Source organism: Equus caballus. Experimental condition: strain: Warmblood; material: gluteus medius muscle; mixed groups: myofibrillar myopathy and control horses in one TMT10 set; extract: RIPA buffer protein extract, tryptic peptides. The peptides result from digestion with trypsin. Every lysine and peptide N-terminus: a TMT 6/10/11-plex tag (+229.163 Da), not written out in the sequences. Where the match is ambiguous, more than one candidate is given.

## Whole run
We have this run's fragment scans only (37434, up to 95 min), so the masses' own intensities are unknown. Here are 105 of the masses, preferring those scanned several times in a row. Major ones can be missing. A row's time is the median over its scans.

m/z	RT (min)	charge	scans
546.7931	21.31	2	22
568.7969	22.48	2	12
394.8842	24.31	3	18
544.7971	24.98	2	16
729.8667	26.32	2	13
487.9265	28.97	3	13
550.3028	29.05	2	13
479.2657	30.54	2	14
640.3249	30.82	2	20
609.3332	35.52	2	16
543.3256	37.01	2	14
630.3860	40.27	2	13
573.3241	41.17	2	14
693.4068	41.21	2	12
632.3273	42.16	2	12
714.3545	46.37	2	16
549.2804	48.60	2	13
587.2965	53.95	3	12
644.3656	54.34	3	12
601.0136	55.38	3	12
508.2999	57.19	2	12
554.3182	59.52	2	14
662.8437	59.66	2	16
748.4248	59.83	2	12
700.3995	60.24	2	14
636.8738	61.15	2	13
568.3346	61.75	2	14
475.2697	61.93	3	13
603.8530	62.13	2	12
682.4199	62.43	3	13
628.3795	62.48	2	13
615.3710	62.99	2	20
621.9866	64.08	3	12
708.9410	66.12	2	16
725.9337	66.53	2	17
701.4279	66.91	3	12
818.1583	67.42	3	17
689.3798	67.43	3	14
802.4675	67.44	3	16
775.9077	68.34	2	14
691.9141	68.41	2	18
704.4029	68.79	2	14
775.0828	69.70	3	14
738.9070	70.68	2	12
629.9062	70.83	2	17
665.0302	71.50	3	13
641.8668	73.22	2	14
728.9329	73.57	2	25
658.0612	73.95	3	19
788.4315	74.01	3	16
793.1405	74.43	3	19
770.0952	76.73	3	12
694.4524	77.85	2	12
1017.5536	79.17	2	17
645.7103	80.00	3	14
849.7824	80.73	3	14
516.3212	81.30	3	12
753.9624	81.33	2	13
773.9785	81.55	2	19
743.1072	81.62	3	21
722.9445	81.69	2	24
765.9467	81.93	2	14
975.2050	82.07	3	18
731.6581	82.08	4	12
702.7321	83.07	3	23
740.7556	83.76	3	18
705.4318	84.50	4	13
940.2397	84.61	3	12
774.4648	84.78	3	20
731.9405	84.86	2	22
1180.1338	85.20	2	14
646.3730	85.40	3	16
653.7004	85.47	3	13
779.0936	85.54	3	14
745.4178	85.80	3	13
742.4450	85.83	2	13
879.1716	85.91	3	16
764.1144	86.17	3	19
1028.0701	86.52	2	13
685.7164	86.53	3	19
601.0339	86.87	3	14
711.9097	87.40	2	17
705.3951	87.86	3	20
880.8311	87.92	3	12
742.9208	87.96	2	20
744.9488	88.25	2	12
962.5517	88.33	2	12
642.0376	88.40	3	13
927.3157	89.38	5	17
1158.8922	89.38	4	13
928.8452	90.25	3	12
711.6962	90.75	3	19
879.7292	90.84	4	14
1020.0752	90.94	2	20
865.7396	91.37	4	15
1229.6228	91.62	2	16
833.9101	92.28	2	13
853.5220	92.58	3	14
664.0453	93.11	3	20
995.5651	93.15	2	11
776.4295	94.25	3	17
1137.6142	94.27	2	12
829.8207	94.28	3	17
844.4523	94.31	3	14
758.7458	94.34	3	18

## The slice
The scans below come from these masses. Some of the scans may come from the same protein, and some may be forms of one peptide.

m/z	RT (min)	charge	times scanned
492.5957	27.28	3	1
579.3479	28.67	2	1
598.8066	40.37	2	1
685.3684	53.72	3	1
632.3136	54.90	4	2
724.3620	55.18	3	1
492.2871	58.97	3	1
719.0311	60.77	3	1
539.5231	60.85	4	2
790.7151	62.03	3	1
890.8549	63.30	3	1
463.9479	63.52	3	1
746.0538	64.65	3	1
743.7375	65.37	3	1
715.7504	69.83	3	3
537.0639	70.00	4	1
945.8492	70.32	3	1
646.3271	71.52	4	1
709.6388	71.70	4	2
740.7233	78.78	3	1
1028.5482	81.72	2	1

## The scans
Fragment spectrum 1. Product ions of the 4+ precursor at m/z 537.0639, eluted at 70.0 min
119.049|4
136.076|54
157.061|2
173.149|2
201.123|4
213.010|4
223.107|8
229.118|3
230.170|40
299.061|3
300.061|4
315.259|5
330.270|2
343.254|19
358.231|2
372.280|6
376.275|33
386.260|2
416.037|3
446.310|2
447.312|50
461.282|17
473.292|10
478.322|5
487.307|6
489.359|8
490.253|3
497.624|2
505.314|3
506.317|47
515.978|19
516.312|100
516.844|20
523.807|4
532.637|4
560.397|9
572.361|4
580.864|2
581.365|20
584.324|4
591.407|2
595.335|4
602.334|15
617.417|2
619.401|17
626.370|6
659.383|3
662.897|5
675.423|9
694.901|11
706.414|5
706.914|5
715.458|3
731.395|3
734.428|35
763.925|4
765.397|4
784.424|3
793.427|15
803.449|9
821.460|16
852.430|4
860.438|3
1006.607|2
First choice: LYIDSYEKDLAK - 99%
Peak labels: 136.076 (imm. Y), 201.123 (ID-CO internal), 229.118 (ID internal), 230.170 (tag ion), 315.259 (a1), 343.254 (b1), 376.275 (y1), 447.312 (y2), 473.292 (KD internal), 478.322 (a2), 487.307 (EK internal), 506.317 (b2), 516.844 (y5++), 560.397 (y3), 572.361 (y6-H2O++), 581.365 (y6++), 584.324 (EKD-H2O internal), 591.407 (a3), 602.334 (EKD internal), 619.401 (b3), 662.897 (y7++), 675.423 (y4), 706.414 (y8++), 706.914 (y8++ isotope), 734.428 (b4), 763.925 (y9++), 765.397 (YEKD internal), 784.424 (b9-H2O++), 793.427 (b9++), 803.449 (b5-H2O), 821.460 (b5)

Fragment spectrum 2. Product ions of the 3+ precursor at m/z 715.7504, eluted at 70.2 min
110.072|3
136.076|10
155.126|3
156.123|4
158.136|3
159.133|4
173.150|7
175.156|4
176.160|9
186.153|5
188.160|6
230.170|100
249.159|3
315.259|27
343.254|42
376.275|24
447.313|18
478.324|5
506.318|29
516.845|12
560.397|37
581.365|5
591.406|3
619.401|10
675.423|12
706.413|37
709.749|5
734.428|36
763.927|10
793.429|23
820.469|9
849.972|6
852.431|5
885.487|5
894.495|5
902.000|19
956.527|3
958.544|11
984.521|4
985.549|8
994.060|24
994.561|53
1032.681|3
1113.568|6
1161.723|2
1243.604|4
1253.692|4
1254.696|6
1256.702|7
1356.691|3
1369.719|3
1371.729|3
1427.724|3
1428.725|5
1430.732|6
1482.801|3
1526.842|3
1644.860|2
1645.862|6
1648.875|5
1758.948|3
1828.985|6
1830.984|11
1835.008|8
Same neutral mass as scan 1, in a different charge state and at about the same time. The peaks in common include scan 1's y1, y2, y3, y4, y5++, y6++, y8++ and y9++.
First choice: LYIDSYEKDLAK - 99%
Peak labels: 136.076 (imm. Y), 230.170 (tag ion), 315.259 (a1), 343.254 (b1), 376.275 (y1), 447.313 (y2), 478.324 (a2), 506.318 (b2), 516.845 (y5++), 560.397 (y3), 581.365 (y6++), 591.406 (a3), 619.401 (b3), 675.423 (y4), 706.413 (y8++), 709.749 (prec-H2O+++), 734.428 (b4), 763.927 (y9++), 793.429 (b9++), 820.469 (y10++), 849.972 (b10++), 885.487 (b11++), 902.000 (y11++), 956.527 (a6), 984.521 (b6), 1032.681 (y5), 1113.568 (b7), 1161.723 (y6), 1526.842 (y9)

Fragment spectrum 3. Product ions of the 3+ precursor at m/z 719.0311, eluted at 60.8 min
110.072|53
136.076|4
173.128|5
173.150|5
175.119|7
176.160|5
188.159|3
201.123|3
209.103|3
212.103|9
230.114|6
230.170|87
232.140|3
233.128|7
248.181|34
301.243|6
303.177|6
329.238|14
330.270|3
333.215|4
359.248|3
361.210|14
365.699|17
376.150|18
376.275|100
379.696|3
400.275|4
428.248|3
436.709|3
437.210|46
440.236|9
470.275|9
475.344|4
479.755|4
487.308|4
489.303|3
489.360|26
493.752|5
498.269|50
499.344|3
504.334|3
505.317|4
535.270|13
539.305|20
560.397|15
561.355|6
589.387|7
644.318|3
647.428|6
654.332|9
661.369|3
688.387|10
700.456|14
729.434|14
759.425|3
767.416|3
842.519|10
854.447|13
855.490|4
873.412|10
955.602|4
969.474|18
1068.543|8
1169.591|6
First choice: MHPYDLTVDSLDVHAGR - 99%
Peak labels: 110.072 (imm. H), 136.076 (imm. Y), 173.128 (TV-CO internal), 175.119 (y1), 201.123 (TV internal), 209.103 (HA internal), 230.170 (tag ion), 232.140 (y2), 303.177 (y3), 333.215 (a1), 361.210 (b1), 376.150 (PYD internal), 379.696 (b4++), 437.210 (b5++), 440.236 (y4), 470.275 (a2), 493.752 (b6++), 498.269 (b2), 535.270 (b7-H2O++), 539.305 (y5), 654.332 (y6), 767.416 (y7), 854.447 (y8), 873.412 (b5), 969.474 (y9), 1068.543 (y10), 1169.591 (y11)

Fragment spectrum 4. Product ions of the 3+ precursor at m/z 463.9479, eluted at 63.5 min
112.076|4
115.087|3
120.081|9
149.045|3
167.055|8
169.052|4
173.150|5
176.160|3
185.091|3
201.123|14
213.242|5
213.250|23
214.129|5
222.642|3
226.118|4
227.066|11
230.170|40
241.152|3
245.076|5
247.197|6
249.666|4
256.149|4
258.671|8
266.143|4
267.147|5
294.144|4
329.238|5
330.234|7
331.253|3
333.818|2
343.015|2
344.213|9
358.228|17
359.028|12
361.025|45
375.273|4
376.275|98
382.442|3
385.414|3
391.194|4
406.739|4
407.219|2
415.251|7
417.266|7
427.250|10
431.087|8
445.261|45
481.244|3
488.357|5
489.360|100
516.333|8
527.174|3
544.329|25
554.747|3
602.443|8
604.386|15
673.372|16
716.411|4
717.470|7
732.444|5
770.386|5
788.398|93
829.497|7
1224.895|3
First choice: QSVEDILK - 99%
Peak labels: 227.066 (ED-H2O internal), 230.170 (tag ion), 245.076 (ED internal), 330.234 (a1), 358.228 (b1), 376.275 (y1), 415.251 (y5-NH3++), 417.266 (a2), 427.250 (b2-H2O), 445.261 (b2), 489.360 (y2), 516.333 (a3), 544.329 (b3), 602.443 (y3), 673.372 (b4), 717.470 (y4), 770.386 (b5-H2O), 788.398 (b5)

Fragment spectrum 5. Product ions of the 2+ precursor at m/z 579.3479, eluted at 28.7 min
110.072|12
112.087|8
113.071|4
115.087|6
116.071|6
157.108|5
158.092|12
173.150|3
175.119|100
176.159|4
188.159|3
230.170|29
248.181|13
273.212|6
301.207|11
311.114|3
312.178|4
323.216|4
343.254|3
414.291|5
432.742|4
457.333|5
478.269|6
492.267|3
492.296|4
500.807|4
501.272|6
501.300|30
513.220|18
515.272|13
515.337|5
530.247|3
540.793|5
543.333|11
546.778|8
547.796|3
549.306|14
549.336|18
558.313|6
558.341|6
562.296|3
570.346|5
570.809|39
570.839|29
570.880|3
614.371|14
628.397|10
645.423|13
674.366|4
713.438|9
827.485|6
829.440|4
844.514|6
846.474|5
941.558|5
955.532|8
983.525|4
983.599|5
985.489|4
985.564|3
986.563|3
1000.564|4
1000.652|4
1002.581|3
First choice: ALEAVNRR - 99%
Peak labels: 112.087 (imm. R-NH3), 157.108 (y1-H2O), 158.092 (y1-NH3), 175.119 (y1), 230.170 (tag ion), 273.212 (a1), 301.207 (b1), 414.291 (b2), 492.296 (b7++), 515.337 (a3), 543.333 (b3), 570.346 (prec-H2O++), 570.839 (prec-NH3++), 614.371 (b4), 713.438 (b5), 827.485 (b6)

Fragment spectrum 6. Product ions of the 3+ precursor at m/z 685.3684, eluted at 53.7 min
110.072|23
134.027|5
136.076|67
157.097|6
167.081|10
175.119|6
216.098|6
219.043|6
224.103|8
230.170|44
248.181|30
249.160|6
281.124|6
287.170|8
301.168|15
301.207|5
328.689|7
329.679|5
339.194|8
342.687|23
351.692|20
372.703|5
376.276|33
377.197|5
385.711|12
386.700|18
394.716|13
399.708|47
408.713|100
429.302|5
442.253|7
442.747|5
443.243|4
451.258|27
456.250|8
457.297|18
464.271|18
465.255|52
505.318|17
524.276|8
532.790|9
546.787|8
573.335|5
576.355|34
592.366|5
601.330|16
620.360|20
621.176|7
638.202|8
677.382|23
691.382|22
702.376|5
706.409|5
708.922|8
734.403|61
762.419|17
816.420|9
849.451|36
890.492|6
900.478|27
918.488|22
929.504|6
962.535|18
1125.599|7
First choice: AYHTNLYLSADAEK - 99%
Peak labels: 110.072 (imm. H), 136.076 (imm. Y), 216.098 (TN internal), 230.170 (tag ion), 301.168 (b3++), 301.207 (b1), 342.687 (b4-H2O++), 351.692 (b4++), 376.276 (y1), 399.708 (b5-H2O++), 408.713 (b5++), 456.250 (b6-H2O++), 464.271 (b2), 465.255 (b6++), 505.318 (y2), 546.787 (b7++), 573.335 (a3), 576.355 (y3), 601.330 (b3), 691.382 (y4), 702.376 (b4), 762.419 (y5), 816.420 (b5), 849.451 (y6), 929.504 (b6), 962.535 (y7), 1125.599 (y8)

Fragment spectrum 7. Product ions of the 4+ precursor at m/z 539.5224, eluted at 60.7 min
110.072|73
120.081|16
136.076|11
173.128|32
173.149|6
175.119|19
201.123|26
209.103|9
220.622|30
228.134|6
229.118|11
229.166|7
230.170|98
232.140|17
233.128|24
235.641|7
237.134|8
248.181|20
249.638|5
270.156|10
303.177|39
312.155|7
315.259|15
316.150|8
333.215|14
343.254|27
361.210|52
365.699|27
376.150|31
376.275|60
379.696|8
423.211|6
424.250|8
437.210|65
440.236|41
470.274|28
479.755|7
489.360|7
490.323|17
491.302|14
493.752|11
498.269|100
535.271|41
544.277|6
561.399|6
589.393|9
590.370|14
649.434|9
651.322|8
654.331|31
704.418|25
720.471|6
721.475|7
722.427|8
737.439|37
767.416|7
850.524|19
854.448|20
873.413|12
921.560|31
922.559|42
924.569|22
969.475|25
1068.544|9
Same neutral mass as scan 3, at another charge and at about the same time. Recurring here: scan 3's y2, y3, y4, y6, y7, y8, y9 and y10.
First choice: MHPYDLTVDSLDVHAGR - 99%
Peak labels: 110.072 (imm. H), 136.076 (imm. Y), 173.128 (TV-CO internal), 175.119 (y1), 201.123 (TV internal), 209.103 (HA internal), 220.622 (y4++), 229.118 (DL internal), 230.170 (tag ion), 232.140 (y2), 237.134 (VH internal), 249.638 (b2++), 270.156 (y5++), 303.177 (y3), 316.150 (TVD internal), 333.215 (a1), 361.210 (b1), 376.150 (PYD internal), 379.696 (b4++), 423.211 (y4-NH3), 437.210 (b5++), 440.236 (y4), 470.274 (a2), 493.752 (b6++), 498.269 (b2), 535.271 (prec-NH3++++), 544.277 (b7++), 651.322 (b9++), 654.331 (y6), 767.416 (y7), 854.448 (y8), 873.413 (b5), 969.475 (y9), 1068.544 (y10)

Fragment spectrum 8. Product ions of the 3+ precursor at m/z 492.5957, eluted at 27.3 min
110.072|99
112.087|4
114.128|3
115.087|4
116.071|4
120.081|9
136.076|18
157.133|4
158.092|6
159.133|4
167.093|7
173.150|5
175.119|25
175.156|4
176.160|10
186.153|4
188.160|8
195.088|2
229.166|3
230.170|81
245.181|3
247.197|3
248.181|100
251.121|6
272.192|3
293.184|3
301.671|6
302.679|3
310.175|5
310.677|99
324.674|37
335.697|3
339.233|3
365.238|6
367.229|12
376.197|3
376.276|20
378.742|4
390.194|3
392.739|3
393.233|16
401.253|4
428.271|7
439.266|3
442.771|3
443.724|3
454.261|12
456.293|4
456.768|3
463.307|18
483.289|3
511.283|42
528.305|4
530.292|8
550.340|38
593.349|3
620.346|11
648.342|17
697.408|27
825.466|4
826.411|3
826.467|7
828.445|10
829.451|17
First choice: HSGHMFSSK - 99%
Peak labels: 110.072 (imm. H), 120.081 (imm. F), 230.170 (tag ion), 324.674 (b4++), 339.233 (a1), 367.229 (b1), 376.276 (y1), 390.194 (b5++), 454.261 (b2), 463.307 (y2), 483.289 (a3), 511.283 (b3), 550.340 (y3), 620.346 (a4), 648.342 (b4), 697.408 (y4), 828.445 (y5)

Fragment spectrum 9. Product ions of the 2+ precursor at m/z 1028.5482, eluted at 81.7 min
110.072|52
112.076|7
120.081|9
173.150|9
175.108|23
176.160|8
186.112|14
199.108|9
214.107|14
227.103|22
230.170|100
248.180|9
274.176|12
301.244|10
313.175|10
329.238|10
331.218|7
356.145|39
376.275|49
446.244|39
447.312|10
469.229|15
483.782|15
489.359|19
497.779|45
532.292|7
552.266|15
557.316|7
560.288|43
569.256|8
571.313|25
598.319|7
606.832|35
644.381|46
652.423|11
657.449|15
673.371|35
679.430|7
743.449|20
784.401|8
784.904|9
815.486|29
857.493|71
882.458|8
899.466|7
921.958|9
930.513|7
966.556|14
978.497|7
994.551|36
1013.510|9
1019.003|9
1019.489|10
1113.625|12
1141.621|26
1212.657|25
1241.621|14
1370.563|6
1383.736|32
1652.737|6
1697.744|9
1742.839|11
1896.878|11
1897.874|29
First choice: TDNLPENLDYYLK - 99%
Peak labels: 230.170 (tag ion), 331.218 (b1), 376.275 (y1), 446.244 (b2), 489.359 (y2), 532.292 (a3), 560.288 (b3), 569.256 (PENLD internal), 652.423 (y3), 673.371 (b4), 815.486 (y4), 899.466 (b6), 930.513 (y5), 1013.510 (b7), 1241.621 (b9), 1383.736 (y9)

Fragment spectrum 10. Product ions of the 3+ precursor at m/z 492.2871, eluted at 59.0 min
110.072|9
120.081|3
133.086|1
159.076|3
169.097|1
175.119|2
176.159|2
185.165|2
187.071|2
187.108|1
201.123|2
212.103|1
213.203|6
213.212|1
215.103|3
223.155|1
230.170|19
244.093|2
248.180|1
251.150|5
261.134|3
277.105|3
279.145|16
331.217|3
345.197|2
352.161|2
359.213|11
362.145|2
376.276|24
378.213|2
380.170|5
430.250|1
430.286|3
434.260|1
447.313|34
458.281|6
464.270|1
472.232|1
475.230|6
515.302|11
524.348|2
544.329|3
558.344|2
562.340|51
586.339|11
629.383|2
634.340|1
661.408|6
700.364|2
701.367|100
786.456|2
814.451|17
First choice: EVGADLVDAK - 99%
Peak labels: 159.076 (AD-CO internal), 187.071 (AD internal), 187.108 (VD-CO internal), 215.103 (VD internal), 230.170 (tag ion), 244.093 (GAD internal), 359.213 (b1), 376.276 (y1), 430.286 (a2), 447.313 (y2), 458.281 (b2), 515.302 (b3), 544.329 (y3-H2O), 558.344 (a4), 562.340 (y3), 586.339 (b4), 661.408 (y4), 701.367 (b5), 786.456 (a6), 814.451 (b6)

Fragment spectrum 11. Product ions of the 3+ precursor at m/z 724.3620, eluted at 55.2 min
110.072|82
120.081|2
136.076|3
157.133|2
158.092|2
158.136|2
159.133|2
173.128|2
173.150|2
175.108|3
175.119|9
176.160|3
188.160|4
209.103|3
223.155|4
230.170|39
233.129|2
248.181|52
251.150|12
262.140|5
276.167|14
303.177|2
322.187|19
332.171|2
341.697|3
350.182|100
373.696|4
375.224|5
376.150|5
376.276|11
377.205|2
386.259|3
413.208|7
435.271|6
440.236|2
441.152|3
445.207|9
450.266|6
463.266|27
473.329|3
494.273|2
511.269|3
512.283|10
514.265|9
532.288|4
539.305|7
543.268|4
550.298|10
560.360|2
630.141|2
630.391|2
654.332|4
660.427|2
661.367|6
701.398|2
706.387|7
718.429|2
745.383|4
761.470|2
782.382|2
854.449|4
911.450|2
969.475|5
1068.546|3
Relative to scan 3, this peptide measures about 15.99 Da heavier. Recurring here: that scan's y1, y3, y4, y5, y6, y8, y9 and y10. Moved by the same mass, divided by the ion's charge: that scan's b1 to 377.205, b2 to 514.265, b5++ to 445.207.
First choice: M[Oxidation]HPYDLTVDSLDVHAGR - 99%
Peak labels: 110.072 (imm. H), 136.076 (imm. Y), 158.092 (y1-NH3), 175.119 (y1), 230.170 (tag ion), 303.177 (y3), 376.150 (PYD internal), 377.205 (b1), 440.236 (y4), 445.207 (b5++), 450.266 (b2-CH4SO), 514.265 (b2), 539.305 (y5), 543.268 (b7-H2O++), 654.332 (y6), 854.449 (y8), 969.475 (y9), 1068.546 (y10)

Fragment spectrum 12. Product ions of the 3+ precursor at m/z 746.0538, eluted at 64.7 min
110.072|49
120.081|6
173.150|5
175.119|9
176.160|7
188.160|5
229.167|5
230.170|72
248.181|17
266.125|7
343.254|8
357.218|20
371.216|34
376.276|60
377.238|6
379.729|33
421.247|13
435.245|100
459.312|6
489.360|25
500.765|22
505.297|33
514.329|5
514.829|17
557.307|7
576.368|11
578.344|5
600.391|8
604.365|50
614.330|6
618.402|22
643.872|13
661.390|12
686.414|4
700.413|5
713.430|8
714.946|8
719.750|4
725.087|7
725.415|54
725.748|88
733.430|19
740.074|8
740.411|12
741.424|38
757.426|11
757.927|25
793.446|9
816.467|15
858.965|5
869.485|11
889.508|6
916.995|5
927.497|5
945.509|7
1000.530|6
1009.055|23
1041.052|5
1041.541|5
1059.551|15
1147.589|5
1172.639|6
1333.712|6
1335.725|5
First choice: FQVHQMLNEM[Oxidation]DELK - 99%
Peak labels: 110.072 (imm. H), 120.081 (imm. F), 230.170 (tag ion), 266.125 (HQ internal), 371.216 (b4++), 376.276 (y1), 377.238 (b1), 435.245 (b5++), 489.360 (y2), 500.765 (b6++), 505.297 (b2), 557.307 (b7++), 576.368 (a3), 600.391 (y3-H2O), 604.365 (b3), 614.330 (b8++), 618.402 (y3), 713.430 (a4), 733.430 (y4), 741.424 (b4), 816.467 (y5-CH4SO), 869.485 (b5), 945.509 (y6-CH4SO), 1000.530 (b6), 1059.551 (y7-CH4SO), 1172.639 (y8-CH4SO)

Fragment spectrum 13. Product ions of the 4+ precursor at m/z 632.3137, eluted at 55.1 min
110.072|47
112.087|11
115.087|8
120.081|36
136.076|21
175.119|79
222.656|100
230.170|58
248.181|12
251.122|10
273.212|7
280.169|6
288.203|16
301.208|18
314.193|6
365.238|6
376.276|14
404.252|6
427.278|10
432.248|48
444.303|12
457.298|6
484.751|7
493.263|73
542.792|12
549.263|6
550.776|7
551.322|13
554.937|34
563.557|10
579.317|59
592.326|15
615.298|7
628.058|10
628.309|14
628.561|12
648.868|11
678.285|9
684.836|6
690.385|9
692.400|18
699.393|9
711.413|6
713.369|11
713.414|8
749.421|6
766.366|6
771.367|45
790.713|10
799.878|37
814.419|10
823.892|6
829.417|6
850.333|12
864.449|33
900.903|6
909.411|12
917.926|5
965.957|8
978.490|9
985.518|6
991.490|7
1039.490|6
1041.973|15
First choice: AMFLGDNYREDGPTGNDIRR - 99%
Peak labels: 112.087 (imm. R-NH3), 120.081 (imm. F), 136.076 (imm. Y), 175.119 (y1), 222.656 (y3++), 230.170 (tag ion), 273.212 (a1), 280.169 (y4++), 301.208 (b1), 314.193 (y2-NH3), 404.252 (a2), 427.278 (y3-NH3), 432.248 (b2), 444.303 (y3), 484.751 (y9-NH3++), 493.263 (y9++), 550.776 (y10++), 551.322 (a3), 554.937 (y14+++), 579.317 (b3), 615.298 (y11++), 628.058 (prec-NH3++++), 628.309 (prec-NH3++++ isotope), 628.561 (prec-NH3++++ 2nd isotope), 684.836 (y12-NH3++), 692.400 (b4), 713.369 (y6-NH3), 749.421 (b5), 766.366 (y13-NH3++), 771.367 (b11++), 799.878 (b12++), 814.419 (y7-NH3), 864.449 (b6), 909.411 (y16-NH3++), 917.926 (y16++), 965.957 (y17-NH3++), 978.490 (b7), 985.518 (y9), 1039.490 (y18-NH3++), 1041.973 (b17++)

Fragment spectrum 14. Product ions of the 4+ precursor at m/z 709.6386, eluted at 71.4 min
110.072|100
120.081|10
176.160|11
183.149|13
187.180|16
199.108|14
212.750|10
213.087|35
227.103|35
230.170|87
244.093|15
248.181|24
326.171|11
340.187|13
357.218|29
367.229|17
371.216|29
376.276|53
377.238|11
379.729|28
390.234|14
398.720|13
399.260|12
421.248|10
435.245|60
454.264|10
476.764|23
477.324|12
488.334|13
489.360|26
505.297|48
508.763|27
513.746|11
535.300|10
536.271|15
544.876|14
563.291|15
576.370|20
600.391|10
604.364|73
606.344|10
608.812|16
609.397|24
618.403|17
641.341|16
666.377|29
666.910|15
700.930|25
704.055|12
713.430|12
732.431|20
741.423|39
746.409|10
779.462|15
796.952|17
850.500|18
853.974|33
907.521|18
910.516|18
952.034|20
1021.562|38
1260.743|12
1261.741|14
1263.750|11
Against scan 12, the neutral mass is about 599.39 Da heavier. Shared peaks include that scan's b2, b3, b4, b4++, b5++, y1, y2 and y3.
First choice: FQVHQM[Oxidation]LNEMDELKELK - 99%
Peak labels: 110.072 (imm. H), 120.081 (imm. F), 230.170 (tag ion), 244.093 (NE internal), 371.216 (b4++), 376.276 (y1), 377.238 (b1), 435.245 (b5++), 488.334 (y4++), 489.360 (y2), 505.297 (b2), 508.763 (b6++), 544.876 (y5++), 576.370 (a3), 600.391 (y3-H2O), 604.364 (b3), 609.397 (y6++), 618.403 (y3), 666.910 (y7++), 713.430 (a4), 732.431 (y8++), 741.423 (b4), 796.952 (y9++), 853.974 (y10++), 910.516 (y11++)

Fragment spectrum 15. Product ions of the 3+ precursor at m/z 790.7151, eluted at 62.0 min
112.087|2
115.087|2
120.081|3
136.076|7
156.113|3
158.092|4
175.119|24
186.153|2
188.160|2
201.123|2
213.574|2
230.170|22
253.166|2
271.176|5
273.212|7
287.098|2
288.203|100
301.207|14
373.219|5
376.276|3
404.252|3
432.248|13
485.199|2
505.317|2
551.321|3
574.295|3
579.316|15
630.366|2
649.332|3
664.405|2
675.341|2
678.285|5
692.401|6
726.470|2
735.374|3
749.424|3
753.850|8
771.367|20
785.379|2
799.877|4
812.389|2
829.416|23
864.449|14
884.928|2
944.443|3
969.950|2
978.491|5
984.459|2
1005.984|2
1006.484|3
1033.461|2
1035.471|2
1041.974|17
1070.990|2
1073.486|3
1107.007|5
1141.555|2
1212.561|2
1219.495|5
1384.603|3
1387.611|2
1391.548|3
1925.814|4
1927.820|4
Against scan 13, this peptide measures about 156.10 Da lighter. Recurring here: scan 13's b4, b5, b6, b7, b11++, b12++, b17++ and y1. Moved by the same mass: that scan's y3 to 288.203 (y2 here), y9 to 829.416 (y8 here).
First choice: AMFLGDNYREDGPTGNDIR - 99%
Peak labels: 112.087 (imm. R-NH3), 120.081 (imm. F), 136.076 (imm. Y), 158.092 (y1-NH3), 175.119 (y1), 230.170 (tag ion), 271.176 (y2-NH3), 273.212 (a1), 287.098 (GDN internal), 288.203 (y2), 301.207 (b1), 404.252 (a2), 432.248 (b2), 485.199 (PTGND internal), 551.321 (a3), 574.295 (y5), 579.316 (b3), 649.332 (b9++), 664.405 (a4), 675.341 (y6), 692.401 (b4), 749.424 (b5), 753.850 (y13++), 771.367 (b11++), 799.877 (b12++), 812.389 (y8-NH3), 829.416 (y8), 864.449 (b6), 944.443 (y9), 969.950 (y17++), 978.491 (b7), 984.459 (b16++), 1033.461 (b17-NH3++), 1035.471 (y18++), 1041.974 (b17++), 1073.486 (y10), 1141.555 (b8), 1212.561 (y11-NH3)

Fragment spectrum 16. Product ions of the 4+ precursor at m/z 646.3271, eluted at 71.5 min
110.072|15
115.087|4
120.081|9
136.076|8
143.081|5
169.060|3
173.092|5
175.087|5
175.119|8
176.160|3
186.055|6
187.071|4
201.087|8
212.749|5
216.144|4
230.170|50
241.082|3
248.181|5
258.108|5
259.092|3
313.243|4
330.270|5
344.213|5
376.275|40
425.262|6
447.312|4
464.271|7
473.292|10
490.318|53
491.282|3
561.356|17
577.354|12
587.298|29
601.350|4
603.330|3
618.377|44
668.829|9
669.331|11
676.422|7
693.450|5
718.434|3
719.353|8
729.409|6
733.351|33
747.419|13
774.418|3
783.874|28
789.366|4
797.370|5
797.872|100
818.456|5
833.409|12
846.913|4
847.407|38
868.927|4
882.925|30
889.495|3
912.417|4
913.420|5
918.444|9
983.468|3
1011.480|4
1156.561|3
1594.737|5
First choice: NFFTRYDYEEVAAEGANK - 99%
Peak labels: 115.087 (AA-CO internal), 120.081 (imm. F), 136.076 (imm. Y), 143.081 (AA internal), 169.060 (EG-H2O internal), 173.092 (AE-CO internal), 187.071 (EG internal), 201.087 (AE internal), 230.170 (tag ion), 241.082 (EE-H2O internal), 258.108 (AEG internal), 259.092 (EE internal), 344.213 (b1), 376.275 (y1), 473.292 (y2-NH3), 490.318 (y2), 491.282 (b2), 561.356 (y3), 587.298 (b7++), 601.350 (y4-NH3), 618.377 (y4), 668.829 (b8++), 669.331 (b8++ isotope), 729.409 (y5-H2O), 733.351 (b9++), 747.419 (y5), 789.366 (b10-NH3++), 797.872 (b10++), 818.456 (y6), 847.407 (b11++), 882.925 (b12++), 889.495 (y7), 918.444 (b13++), 1011.480 (b15++), 1156.561 (b7-NH3), 1594.737 (b10)

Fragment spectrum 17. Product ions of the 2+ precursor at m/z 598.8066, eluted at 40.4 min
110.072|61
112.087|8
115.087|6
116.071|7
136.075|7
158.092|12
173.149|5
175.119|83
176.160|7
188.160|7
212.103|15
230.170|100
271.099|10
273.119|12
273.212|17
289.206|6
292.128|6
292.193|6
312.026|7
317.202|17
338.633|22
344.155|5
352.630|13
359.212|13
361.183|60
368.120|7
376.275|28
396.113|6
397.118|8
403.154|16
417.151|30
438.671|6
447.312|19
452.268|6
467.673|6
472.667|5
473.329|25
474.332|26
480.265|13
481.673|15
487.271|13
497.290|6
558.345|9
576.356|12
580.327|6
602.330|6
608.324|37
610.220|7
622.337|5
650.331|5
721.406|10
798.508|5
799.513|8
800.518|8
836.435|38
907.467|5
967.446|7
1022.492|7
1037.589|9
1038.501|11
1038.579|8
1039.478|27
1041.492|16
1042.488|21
First choice: SYQIDADR - 99%
Peak labels: 112.087 (imm. R-NH3), 136.075 (imm. Y), 158.092 (y1-NH3), 175.119 (y1), 230.170 (tag ion), 273.119 (y2-NH3), 289.206 (a1), 317.202 (b1), 344.155 (y3-NH3), 361.183 (y3), 452.268 (a2), 480.265 (b2), 580.327 (a3), 608.324 (b3), 721.406 (b4), 836.435 (b5), 907.467 (b6), 1022.492 (b7)

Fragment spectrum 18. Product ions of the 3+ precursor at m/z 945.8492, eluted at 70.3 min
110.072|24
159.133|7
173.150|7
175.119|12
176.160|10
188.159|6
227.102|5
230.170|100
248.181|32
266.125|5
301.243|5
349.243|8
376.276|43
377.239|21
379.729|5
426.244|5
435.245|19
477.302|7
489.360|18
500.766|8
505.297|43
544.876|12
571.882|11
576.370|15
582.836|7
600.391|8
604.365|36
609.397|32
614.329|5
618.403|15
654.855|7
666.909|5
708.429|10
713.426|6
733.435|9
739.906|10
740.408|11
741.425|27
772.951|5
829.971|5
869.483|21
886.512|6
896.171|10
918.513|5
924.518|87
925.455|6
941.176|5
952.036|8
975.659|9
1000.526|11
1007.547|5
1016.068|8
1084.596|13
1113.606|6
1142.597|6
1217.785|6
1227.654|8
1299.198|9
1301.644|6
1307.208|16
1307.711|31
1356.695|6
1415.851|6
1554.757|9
The same neutral mass as scan 14, at another charge. A modification may sit on another residue here, which would move the fragments between the two sites. Recurring here: that scan's b4, b5++, y1, y2, y3, y5++, y6++ and y7++.
First choice: FQVHQMLNEM[Oxidation]DELKELK - 99%
Peak labels: 110.072 (imm. H), 230.170 (tag ion), 266.125 (HQ internal), 349.243 (a1), 376.276 (y1), 377.239 (b1), 426.244 (b5-H2O++), 435.245 (b5++), 477.302 (a2), 489.360 (y2), 500.766 (b6++), 505.297 (b2), 544.876 (y5++), 576.370 (a3), 600.391 (y3-H2O), 604.365 (b3), 609.397 (y6++), 614.329 (b8++), 618.403 (y3), 666.909 (y7++), 713.426 (a4), 741.425 (b4), 869.483 (b5), 886.512 (y11-CH4SO++), 918.513 (y11++), 924.518 (prec-CH4SO+++), 975.659 (y4), 1000.526 (b6), 1113.606 (b7), 1217.785 (y6), 1227.654 (b8), 1356.695 (b9), 1415.851 (y8-CH4SO), 1554.757 (b11-CH4SO)

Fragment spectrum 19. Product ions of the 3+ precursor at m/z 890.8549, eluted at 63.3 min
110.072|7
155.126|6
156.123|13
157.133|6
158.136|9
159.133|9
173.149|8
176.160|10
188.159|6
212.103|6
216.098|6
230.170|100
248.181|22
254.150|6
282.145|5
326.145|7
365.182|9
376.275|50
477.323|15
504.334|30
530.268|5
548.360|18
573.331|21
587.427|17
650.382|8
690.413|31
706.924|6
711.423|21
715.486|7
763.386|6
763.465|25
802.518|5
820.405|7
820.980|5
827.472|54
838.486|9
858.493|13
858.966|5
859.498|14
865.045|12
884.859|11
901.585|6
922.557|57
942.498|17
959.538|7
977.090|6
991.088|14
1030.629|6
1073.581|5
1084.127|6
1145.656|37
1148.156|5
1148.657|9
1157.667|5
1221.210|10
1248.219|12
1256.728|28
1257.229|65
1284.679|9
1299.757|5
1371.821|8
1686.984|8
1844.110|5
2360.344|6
First choice: KQSVEDILKDHWQK - 99%
Peak labels: 110.072 (imm. H), 216.098 (QS internal), 230.170 (tag ion), 376.275 (y1), 504.334 (y2), 573.331 (b6++), 587.427 (b1), 650.382 (y6++), 690.413 (y3), 706.924 (y7++), 715.486 (b2), 763.465 (y8++), 802.518 (b3), 820.980 (y9++), 827.472 (y4), 865.045 (b9++), 884.859 (prec-H2O+++), 901.585 (b4), 922.557 (b10++), 942.498 (y5), 991.088 (b11++), 1030.629 (b5), 1084.127 (b12++), 1145.656 (b6), 1148.156 (b13++), 1148.657 (b13++ isotope), 1299.757 (y6), 1371.821 (b8), 1844.110 (b10)

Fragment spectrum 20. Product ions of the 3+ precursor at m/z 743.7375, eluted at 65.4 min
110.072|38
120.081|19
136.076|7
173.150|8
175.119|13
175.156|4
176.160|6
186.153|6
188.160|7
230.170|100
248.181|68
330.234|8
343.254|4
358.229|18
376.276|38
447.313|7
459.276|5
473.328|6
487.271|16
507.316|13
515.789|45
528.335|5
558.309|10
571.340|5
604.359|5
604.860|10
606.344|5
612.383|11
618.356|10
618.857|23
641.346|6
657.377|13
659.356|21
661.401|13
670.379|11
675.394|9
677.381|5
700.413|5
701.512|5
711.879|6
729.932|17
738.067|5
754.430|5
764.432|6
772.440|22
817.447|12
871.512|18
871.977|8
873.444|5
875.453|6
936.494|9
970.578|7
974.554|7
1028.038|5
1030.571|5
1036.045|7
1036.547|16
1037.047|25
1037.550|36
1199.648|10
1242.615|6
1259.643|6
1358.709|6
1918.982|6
First choice: QEATLVVGGDGRFYMK - 99%
Peak labels: 120.081 (imm. F), 136.076 (imm. Y), 230.170 (tag ion), 330.234 (a1), 358.229 (b1), 376.276 (y1), 459.276 (a2), 487.271 (b2), 507.316 (y2), 515.789 (y6++), 558.309 (b3), 641.346 (b4-H2O), 659.356 (b4), 670.379 (y3), 738.067 (prec-NH3+++), 754.430 (b5-H2O), 772.440 (b5), 817.447 (y4), 871.512 (b6), 871.977 (y14++), 936.494 (y15++), 970.578 (b7), 1030.571 (y6), 1199.648 (b10), 1242.615 (y9-NH3), 1259.643 (y9), 1358.709 (y10)

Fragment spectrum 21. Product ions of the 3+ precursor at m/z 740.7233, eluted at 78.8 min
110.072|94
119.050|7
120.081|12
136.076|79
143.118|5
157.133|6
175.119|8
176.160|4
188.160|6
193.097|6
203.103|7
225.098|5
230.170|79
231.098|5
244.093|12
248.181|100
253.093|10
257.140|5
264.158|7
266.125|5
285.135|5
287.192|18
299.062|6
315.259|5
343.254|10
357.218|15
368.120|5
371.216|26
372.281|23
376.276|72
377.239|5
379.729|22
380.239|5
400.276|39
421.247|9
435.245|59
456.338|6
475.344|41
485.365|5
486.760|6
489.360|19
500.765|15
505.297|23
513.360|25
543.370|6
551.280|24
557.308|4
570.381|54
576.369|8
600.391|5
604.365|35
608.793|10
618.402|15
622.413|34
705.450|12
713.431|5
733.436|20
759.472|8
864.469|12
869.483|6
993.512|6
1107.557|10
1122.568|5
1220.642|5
Compared with scan 12, this peptide measures about 15.99 Da lighter. The peaks in common include scan 12's b5, b5++, b6++, b7++, y1, y2, y3 and y4.
First choice: FQVHQMLNEMDELK - 99%
Peak labels: 110.072 (imm. H), 120.081 (imm. F), 230.170 (tag ion), 371.216 (b4++), 376.276 (y1), 377.239 (b1), 435.245 (b5++), 489.360 (y2), 500.765 (b6++), 505.297 (b2), 557.308 (b7++), 576.369 (a3), 600.391 (y3-H2O), 604.365 (b3), 618.402 (y3), 733.436 (y4), 864.469 (y5), 869.483 (b5), 993.512 (y6), 1107.557 (y7), 1220.642 (y8)

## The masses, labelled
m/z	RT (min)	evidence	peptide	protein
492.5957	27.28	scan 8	HSGHMFSSK	AMPD1
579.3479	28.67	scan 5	ALEAVNRR	NT5C1A
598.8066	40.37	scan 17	SYQIDADR	AMPD1
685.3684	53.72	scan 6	AYHTNLYLSADAEK	NT5C1A
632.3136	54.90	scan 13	AMFLGDNYREDGPTGNDIRR	AMPD1
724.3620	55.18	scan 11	M[Oxidation]HPYDLTVDSLDVHAGR	AMPD1
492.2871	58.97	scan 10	EVGADLVDAK	AMPD1
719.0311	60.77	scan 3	MHPYDLTVDSLDVHAGR	AMPD1
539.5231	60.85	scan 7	MHPYDLTVDSLDVHAGR	AMPD1
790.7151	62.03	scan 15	AMFLGDNYREDGPTGNDIR	AMPD1
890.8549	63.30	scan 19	KQSVEDILKDHWQK	PGM1
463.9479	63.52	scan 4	QSVEDILK	PGM1
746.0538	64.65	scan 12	FQVHQMLNEM[Oxidation]DELK	AMPD1
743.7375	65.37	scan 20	QEATLVVGGDGRFYMK	PGM1
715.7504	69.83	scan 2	LYIDSYEKDLAK	PGM1
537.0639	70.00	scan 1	LYIDSYEKDLAK	PGM1
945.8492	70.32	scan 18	FQVHQMLNEM[Oxidation]DELKELK	AMPD1
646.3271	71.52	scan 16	NFFTRYDYEEVAAEGANK	PGM1
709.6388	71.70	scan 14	FQVHQM[Oxidation]LNEMDELKELK	AMPD1
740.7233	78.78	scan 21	FQVHQMLNEMDELK	AMPD1
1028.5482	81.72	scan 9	TDNLPENLDYYLK	AMPD1

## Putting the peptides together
- Scans 1, 2, 4, 16, 19 and 20: 5 peptides of Phosphoglucomutase-1 (PGM1, F6X8Q2). These scans cover residues 53-68, 406-419, 423-440 and 516-527 of its 592 residues.
- Scans 3, 7, 8, 9, 10, 11, 12, 13, 14, 15, 17, 18 and 21: 9 peptides of AMP deaminase (AMPD1, A0A9L0TJD4). These scans cover residues 197-209, 271-287, 322-329, 350-366, 409-418, 518-526 and 698-717 of its 747 residues.
- Scans 5 and 6: 2 peptides of 5'-nucleotidase, cytosolic IA (NT5C1A, A0A9L0S8Q7). These scans cover residues 99-106 and 162-175 of its 458 residues.